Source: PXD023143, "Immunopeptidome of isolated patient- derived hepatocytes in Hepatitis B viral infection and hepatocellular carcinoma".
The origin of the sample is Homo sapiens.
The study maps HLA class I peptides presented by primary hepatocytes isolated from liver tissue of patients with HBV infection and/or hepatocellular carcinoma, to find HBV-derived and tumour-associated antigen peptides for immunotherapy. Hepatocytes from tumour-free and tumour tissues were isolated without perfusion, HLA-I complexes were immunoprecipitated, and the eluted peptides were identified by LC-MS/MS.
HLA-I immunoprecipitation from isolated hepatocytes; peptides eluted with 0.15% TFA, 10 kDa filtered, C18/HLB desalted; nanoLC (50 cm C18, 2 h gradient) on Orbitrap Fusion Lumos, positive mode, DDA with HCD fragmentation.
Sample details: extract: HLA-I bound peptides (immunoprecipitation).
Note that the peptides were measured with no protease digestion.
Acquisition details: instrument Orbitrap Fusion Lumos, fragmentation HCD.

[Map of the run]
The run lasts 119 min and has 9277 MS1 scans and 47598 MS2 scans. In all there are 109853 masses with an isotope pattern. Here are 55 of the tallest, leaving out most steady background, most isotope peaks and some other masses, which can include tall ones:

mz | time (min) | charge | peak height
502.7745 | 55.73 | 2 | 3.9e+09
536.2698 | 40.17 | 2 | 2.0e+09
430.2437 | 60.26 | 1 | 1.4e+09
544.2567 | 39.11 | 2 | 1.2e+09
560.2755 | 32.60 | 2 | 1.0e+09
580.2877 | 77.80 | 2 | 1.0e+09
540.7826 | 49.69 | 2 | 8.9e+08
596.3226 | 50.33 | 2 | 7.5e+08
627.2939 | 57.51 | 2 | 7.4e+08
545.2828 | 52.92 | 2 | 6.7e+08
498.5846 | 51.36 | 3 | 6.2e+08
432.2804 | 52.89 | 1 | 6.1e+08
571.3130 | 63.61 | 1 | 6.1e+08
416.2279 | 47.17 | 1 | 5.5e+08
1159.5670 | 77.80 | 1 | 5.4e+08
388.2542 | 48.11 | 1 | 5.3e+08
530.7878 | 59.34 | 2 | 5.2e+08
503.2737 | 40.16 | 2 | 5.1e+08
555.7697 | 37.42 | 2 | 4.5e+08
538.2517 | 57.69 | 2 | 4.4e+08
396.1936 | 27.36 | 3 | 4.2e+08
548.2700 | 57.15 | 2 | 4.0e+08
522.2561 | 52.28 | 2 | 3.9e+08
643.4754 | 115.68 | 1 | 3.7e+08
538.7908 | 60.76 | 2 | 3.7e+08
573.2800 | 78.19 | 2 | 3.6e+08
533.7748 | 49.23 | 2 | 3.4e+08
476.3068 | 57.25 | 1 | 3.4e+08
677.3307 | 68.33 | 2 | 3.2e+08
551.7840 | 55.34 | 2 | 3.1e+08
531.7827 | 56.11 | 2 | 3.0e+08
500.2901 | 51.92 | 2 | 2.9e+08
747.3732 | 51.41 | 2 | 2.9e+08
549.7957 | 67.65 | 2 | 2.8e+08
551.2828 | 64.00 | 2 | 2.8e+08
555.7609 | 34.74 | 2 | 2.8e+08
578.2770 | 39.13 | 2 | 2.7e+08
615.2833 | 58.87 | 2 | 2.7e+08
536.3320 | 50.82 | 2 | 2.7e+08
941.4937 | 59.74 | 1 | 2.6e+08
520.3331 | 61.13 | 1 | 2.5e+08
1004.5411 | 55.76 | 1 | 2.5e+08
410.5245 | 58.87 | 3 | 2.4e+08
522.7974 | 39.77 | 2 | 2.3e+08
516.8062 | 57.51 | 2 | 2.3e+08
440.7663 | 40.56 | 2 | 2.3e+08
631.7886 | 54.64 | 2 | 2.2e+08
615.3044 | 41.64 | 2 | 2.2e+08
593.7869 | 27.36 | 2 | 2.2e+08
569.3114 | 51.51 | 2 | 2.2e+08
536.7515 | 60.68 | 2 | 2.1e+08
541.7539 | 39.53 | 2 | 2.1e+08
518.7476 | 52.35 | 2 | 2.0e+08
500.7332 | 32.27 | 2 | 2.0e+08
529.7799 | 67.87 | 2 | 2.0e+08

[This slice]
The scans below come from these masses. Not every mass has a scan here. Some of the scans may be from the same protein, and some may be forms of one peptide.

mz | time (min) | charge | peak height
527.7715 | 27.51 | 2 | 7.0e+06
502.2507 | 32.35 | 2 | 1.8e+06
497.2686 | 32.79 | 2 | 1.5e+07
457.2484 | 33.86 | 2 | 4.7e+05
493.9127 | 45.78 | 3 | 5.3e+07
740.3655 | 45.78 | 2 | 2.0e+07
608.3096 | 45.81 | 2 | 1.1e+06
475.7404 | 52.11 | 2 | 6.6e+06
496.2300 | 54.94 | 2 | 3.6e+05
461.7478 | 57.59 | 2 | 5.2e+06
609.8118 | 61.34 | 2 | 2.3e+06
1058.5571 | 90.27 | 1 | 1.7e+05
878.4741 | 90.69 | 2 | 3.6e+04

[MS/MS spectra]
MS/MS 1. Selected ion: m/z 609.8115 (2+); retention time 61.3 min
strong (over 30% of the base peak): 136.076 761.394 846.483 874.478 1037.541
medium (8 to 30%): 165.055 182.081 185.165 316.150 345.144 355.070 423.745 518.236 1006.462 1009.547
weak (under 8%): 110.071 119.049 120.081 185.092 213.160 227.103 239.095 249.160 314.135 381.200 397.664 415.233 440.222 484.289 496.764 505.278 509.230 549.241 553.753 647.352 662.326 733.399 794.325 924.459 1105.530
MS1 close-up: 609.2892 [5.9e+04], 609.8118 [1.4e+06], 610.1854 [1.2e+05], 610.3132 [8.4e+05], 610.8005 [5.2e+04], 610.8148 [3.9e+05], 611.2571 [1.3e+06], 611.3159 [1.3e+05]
Peptide candidates:
- LVDRYNLYY (high, 99%)
Fragment matches:
* 136.076 = imm(Y)
* 182.081 = y1
* 185.165 = a2
* 213.160 = b2
* 345.144 = y2
* 381.200 = b6²⁺
* 484.289 = b4
* 549.241 = internal DRYN
* 647.352 = b5
* 733.399 = a6
* 761.394 = b6
* 846.483 = a7
* 874.478 = b7
* 1006.462 = y7
* 1009.547 = a8
* 1037.541 = b8
* 1105.530 = y8

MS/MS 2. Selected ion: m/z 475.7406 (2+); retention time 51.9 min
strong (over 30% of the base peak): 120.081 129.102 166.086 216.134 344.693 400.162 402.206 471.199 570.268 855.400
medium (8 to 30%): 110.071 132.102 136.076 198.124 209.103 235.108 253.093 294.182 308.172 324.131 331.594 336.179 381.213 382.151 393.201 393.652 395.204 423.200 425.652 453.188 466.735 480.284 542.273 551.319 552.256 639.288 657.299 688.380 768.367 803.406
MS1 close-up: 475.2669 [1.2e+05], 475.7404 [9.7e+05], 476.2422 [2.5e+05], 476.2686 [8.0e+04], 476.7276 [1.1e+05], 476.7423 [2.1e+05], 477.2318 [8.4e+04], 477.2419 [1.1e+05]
Peptide candidates:
- FDHAVSKF (high, 99%)
Fragment matches:
* 110.071 = imm(H)
* 120.081 = imm(F)
* 166.086 = y1
* 198.124 = internal SK-H2O
* 209.103 = internal HA
* 216.134 = internal SK
* 235.108 = a2
* 253.093 = internal DH
* 294.182 = y2
* 308.172 = internal HAV
* 324.131 = internal DHA
* 336.179 = y6-NH3²⁺
* 344.693 = y6²⁺
* 381.213 = y3
* 382.151 = b3-H2O
* 393.201 = b7²⁺
* 395.204 = internal HAVS
* 400.162 = b3
* 402.206 = y7²⁺
* 423.200 = internal DHAV
* 453.188 = b4-H2O
* 466.735 = p-H2O²⁺
* 471.199 = b4
* 480.284 = y4
* 542.273 = a5
* 551.319 = y5
* 552.256 = b5-H2O
* 570.268 = b5
* 639.288 = b6-H2O
* 657.299 = b6
* 688.380 = y6
* 768.367 = b7-NH3
* 803.406 = y7

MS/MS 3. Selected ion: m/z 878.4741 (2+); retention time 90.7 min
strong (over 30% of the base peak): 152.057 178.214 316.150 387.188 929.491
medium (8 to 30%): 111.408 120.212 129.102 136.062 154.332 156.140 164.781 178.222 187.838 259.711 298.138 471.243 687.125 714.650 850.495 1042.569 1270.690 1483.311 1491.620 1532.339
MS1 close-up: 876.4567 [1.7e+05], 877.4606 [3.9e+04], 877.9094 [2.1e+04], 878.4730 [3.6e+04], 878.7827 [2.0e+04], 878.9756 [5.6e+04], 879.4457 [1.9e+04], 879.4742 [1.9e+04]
Peptide candidates:
- DSLAVIDIPGADTLDKL (fairly high, 90%)
Fragment matches:
* 298.138 = b3-H2O
* 316.150 = b3
* 387.188 = b4
* 929.491 = y9
* 1042.569 = y10
* 1270.690 = y12

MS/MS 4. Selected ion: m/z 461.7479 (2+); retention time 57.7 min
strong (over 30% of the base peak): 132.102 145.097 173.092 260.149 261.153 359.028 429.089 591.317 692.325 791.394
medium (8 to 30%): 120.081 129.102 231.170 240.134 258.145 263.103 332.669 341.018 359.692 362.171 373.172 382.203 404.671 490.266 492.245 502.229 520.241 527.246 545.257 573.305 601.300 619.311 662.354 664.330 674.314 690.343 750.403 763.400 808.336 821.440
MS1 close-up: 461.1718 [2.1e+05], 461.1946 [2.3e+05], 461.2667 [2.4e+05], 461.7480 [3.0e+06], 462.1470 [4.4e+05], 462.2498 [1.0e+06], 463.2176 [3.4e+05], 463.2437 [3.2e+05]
Peptide candidates:
- TAEKDFVL (high, 99%)
Fragment matches:
* 120.081 = imm(F)
* 132.102 = y1
* 145.097 = a2
* 173.092 = b2
* 231.170 = y2
* 240.134 = internal EK-H2O
* 258.145 = internal EK
* 263.103 = internal DF
* 362.171 = internal DFV
* 373.172 = internal EKD
* 490.266 = internal KDFV
* 520.241 = internal EKDF
* 527.246 = b5-H2O
* 545.257 = b5
* 664.330 = a6
* 674.314 = b6-H2O
* 692.325 = b6
* 750.403 = y6
* 763.400 = a7
* 791.394 = b7
* 821.440 = y7

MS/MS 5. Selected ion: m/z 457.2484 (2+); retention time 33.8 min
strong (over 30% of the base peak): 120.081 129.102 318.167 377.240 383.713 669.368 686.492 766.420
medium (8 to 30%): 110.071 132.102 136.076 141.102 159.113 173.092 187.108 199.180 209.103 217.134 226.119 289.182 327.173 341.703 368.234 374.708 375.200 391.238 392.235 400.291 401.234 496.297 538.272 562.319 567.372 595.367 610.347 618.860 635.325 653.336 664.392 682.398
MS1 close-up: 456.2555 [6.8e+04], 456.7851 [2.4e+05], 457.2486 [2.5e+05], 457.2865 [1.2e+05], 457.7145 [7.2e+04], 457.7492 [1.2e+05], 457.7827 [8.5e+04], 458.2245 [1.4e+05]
Peptide candidates:
- FPGTHNKL (low, 50%)
Fragment matches:
* 110.071 = imm(H)
* 120.081 = imm(F)
* 132.102 = y1
* 217.134 = a2
* 374.708 = y7-H2O²⁺
* 375.200 = y7-NH3²⁺
* 383.713 = y7²⁺
* 635.325 = internal PGTHNK
* 669.368 = y6
* 766.420 = y7

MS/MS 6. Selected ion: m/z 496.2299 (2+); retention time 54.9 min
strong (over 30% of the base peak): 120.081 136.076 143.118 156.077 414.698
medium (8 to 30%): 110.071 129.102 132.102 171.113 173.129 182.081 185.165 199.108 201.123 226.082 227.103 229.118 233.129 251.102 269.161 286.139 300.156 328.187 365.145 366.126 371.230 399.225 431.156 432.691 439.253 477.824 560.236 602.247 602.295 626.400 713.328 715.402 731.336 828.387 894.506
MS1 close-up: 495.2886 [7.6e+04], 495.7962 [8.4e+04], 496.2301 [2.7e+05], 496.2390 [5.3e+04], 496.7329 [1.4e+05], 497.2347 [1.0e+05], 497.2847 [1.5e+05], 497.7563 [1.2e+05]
Peptide candidates:
- YPEGFEIH (high, 99%)
Fragment matches:
* 110.071 = imm(H)
* 120.081 = imm(F)
* 136.076 = imm(Y)
* 156.077 = y1
* 199.108 = internal PE-CO
* 227.103 = internal PE
* 233.129 = a2
* 269.161 = y2
* 414.698 = y7²⁺
* 560.236 = internal PEGFE
* 602.295 = y5
* 713.328 = y6-H2O
* 731.336 = y6
* 828.387 = y7

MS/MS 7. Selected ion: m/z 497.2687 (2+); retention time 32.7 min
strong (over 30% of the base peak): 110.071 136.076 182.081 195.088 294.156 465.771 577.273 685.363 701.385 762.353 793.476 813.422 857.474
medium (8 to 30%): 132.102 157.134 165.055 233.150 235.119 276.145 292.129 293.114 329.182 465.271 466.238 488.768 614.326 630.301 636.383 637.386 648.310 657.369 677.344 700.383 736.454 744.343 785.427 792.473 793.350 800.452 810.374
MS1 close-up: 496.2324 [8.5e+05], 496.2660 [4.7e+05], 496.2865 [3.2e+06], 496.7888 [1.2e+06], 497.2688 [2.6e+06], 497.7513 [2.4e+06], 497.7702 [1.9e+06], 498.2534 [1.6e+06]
Peptide candidates:
- HGVPRPLAM[Oxidation] (medium, 80%)
Fragment matches:
* 110.071 = imm(H)
* 195.088 = b2
* 276.145 = b3-H2O
* 294.156 = b3
* 465.271 = p-CH4SO²⁺
* 636.383 = y6-CH4SO
* 700.383 = y6
* 792.473 = y8-CH4SO

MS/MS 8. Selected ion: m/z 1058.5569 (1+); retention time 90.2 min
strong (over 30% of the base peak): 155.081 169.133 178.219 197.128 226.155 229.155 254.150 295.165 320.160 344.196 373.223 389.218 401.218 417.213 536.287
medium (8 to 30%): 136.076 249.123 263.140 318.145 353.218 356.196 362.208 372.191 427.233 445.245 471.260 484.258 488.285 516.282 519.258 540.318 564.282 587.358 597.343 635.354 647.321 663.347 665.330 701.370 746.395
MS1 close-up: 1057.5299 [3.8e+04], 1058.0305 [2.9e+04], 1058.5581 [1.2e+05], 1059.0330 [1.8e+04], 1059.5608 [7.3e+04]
Peptide candidates:
- VYGPVFTLY (high, 99%)
Fragment matches:
* 136.076 = imm(Y)
* 263.140 = b2
* 295.165 = y2
* 320.160 = b3
* 389.218 = a4
* 417.213 = b4
* 488.285 = a5
* 516.282 = b5
* 635.354 = a6
* 663.347 = b6

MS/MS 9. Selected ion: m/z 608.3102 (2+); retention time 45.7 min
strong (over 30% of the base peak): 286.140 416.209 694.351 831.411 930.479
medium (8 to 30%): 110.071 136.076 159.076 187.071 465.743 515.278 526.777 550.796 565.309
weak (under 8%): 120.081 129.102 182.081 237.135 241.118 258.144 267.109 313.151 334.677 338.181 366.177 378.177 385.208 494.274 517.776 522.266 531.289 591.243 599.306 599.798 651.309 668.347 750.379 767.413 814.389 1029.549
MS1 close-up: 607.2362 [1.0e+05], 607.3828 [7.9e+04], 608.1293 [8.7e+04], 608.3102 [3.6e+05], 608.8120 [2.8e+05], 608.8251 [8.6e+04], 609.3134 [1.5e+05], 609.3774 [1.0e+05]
Peptide candidates:
- DAVVHEVQRY (high, 99%)
Fragment matches:
* 110.071 = imm(H)
* 136.076 = imm(Y)
* 159.076 = a2
* 182.081 = y1
* 187.071 = b2
* 237.135 = internal VH
* 258.144 = a3
* 267.109 = internal HE
* 286.140 = b3
* 338.181 = y2
* 366.177 = internal VHE
* 385.208 = b4
* 416.209 = y6²⁺
* 465.743 = y7²⁺
* 494.274 = a5
* 515.278 = y8²⁺
* 517.776 = b9²⁺
* 522.266 = b5
* 550.796 = y9²⁺
* 565.309 = y4
* 599.306 = p-H2O²⁺
* 599.798 = p-NH3²⁺
* 651.309 = b6
* 694.351 = y5
* 750.379 = b7
* 814.389 = y6-NH3
* 831.411 = y6
* 930.479 = y7
* 1029.549 = y8

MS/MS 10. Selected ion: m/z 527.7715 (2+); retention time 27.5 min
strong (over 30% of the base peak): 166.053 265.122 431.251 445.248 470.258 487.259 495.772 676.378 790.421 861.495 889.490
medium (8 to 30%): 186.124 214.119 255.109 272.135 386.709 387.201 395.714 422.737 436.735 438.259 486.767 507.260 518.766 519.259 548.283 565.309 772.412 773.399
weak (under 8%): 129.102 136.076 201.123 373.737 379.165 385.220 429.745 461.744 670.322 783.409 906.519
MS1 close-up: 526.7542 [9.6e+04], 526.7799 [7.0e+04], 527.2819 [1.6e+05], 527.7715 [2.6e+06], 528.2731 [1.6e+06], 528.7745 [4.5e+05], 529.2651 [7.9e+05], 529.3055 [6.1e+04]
Peptide candidates:
- DRIYKNVM[Oxidation] (high, 99%)
Fragment matches:
* 136.076 = imm(Y)
* 166.053 = y1
* 186.124 = internal NV-CO
* 201.123 = y2-CH4SO
* 214.119 = internal NV
* 255.109 = b2-NH3
* 265.122 = y2
* 272.135 = b2
* 379.165 = y3
* 385.220 = b3
* 386.709 = b6-H2O²⁺
* 387.201 = b6-NH3²⁺
* 395.714 = b6²⁺
* 436.735 = b7-NH3²⁺
* 438.259 = y7-CH4SO²⁺
* 445.248 = b7²⁺
* 461.744 = y7-NH3²⁺
* 470.258 = y7²⁺
* 495.772 = p-CH4SO²⁺
* 507.260 = y4
* 518.766 = p-H2O²⁺
* 519.259 = p-NH3²⁺
* 548.283 = b4
* 670.322 = y5
* 676.378 = b5
* 772.412 = b6-H2O
* 773.399 = b6-NH3
* 783.409 = y6
* 790.421 = b6
* 861.495 = a7
* 889.490 = b7

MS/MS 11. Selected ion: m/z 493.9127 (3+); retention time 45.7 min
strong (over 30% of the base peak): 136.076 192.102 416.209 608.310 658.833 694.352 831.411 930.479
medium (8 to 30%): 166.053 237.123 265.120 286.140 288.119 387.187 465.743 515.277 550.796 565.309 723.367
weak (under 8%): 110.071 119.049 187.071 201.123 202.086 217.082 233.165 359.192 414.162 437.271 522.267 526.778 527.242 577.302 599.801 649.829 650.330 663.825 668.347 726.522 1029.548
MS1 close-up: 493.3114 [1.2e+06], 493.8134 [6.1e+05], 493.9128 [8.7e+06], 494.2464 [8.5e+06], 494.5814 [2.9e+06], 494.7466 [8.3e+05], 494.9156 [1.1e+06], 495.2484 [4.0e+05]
Relative to scan 9, the neutral mass is about 264.11 Da heavier. Recurring here: scan 9's y5, y6, y6²⁺, y7, y7²⁺, y8, y8²⁺ and y9²⁺. Shifted by that mass, divided by the ion's charge: scan 9's b9²⁺ to 649.829 (b11²⁺ here).
Peptide candidates:
- YTDAVVHEVQRY (high, 99%)
Fragment matches:
* 110.071 = imm(H)
* 136.076 = imm(Y)
* 187.071 = internal DA
* 217.082 = internal TD
* 237.123 = a2
* 265.120 = b2
* 286.140 = internal DAV
* 288.119 = internal TDA
* 387.187 = internal TDAV
* 416.209 = y6²⁺
* 465.743 = y7²⁺
* 515.277 = y8²⁺
* 550.796 = y9²⁺
* 565.309 = y4
* 599.801 = y10-NH3²⁺
* 608.310 = y10²⁺
* 649.829 = b11²⁺
* 658.833 = y11²⁺
* 694.352 = y5
* 831.411 = y6
* 930.479 = y7
* 1029.548 = y8

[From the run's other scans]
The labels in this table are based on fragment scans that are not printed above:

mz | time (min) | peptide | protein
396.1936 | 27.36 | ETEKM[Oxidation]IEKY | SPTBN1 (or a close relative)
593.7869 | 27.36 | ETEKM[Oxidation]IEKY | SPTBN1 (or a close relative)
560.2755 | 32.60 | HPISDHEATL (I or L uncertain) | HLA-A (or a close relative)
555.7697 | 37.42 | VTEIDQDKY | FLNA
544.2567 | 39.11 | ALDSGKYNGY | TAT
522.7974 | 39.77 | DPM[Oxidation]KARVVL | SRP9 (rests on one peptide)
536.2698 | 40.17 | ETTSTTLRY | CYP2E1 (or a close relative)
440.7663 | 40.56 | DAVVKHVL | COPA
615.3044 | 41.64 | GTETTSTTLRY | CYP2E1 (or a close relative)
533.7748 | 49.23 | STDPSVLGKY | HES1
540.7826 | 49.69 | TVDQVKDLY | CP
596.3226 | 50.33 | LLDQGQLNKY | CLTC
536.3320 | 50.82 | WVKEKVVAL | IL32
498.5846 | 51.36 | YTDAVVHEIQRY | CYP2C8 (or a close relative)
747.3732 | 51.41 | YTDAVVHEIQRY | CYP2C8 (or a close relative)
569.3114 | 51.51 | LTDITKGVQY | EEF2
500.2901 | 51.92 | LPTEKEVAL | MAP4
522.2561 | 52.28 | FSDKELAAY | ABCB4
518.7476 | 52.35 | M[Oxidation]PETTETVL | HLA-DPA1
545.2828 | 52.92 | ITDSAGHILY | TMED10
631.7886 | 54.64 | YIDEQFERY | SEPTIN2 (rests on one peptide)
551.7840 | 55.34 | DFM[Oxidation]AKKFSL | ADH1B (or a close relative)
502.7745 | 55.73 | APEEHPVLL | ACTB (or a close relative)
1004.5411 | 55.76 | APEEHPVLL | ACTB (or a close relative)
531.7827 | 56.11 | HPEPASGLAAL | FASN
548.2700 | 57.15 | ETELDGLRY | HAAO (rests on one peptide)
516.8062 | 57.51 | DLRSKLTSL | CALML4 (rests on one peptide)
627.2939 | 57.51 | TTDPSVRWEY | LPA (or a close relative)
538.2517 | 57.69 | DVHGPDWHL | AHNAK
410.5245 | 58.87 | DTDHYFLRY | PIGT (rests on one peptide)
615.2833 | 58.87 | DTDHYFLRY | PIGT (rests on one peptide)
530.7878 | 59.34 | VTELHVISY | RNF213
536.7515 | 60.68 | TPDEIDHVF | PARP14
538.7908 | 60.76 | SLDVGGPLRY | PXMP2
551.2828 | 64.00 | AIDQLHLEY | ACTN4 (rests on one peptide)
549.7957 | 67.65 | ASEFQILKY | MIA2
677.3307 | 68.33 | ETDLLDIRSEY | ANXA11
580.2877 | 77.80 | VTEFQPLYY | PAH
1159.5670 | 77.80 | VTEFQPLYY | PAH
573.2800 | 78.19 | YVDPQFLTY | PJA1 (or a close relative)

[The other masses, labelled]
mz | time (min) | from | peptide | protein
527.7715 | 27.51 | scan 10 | DRIYKNVM[Oxidation] | ACSL4 (or a close relative)
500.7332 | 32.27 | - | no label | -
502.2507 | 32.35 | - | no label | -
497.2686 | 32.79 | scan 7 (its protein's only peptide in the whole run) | HGVPRPLAM[Oxidation] (uncertain) | GATA4 (or a close relative), if the peptide is right (rests on one peptide)
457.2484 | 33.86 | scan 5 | FPGTHNKL (uncertain) | CYP2C9 (or a close relative), if the peptide is right
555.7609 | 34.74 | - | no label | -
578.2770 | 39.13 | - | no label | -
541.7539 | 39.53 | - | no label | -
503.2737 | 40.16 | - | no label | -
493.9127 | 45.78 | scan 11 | YTDAVVHEVQRY | CYP2C9 (or a close relative)
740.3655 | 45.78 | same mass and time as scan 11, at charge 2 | YTDAVVHEVQRY | CYP2C9 (or a close relative)
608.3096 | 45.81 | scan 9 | DAVVHEVQRY | CYP2C9 (or a close relative)
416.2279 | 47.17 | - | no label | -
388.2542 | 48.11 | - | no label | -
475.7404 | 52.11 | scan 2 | FDHAVSKF | ACSL4
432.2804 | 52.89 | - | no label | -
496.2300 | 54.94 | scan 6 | YPEGFEIH | ACSL4
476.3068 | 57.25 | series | likely a PEG-type polymer or detergent, in a series with steps of C2H4O | -
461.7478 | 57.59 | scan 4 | TAEKDFVL | EPHX2
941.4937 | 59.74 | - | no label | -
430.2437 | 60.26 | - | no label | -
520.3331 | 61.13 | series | likely a PEG-type polymer or detergent, in a series with steps of C2H4O | -
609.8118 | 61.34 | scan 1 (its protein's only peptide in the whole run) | LVDRYNLYY | TMEM63B (rests on one peptide)
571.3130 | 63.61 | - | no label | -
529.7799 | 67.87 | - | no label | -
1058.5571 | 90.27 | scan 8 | VYGPVFTLY | CYP2C9
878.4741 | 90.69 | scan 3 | DSLAVIDIPGADTLDKL | ACSL4
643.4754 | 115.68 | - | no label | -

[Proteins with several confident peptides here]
- Scans 2, 3, 6 and 10: 4 peptides of Long-chain-fatty-acid--CoA ligase 4 (ACSL4, O60488). These scans cover residues 66-90, 238-245 and 379-386 of its 711 residues. 1 of the peptides could also come from a close relative.
- Scans 8, 9 and 11: 3 peptides of Cytochrome P450 2C9 (CYP2C9, P11712). These scans cover residues 60-68 and 347-358 of its 490 residues. 2 of the peptides could also come from a close relative. Scan 5 may belong here too.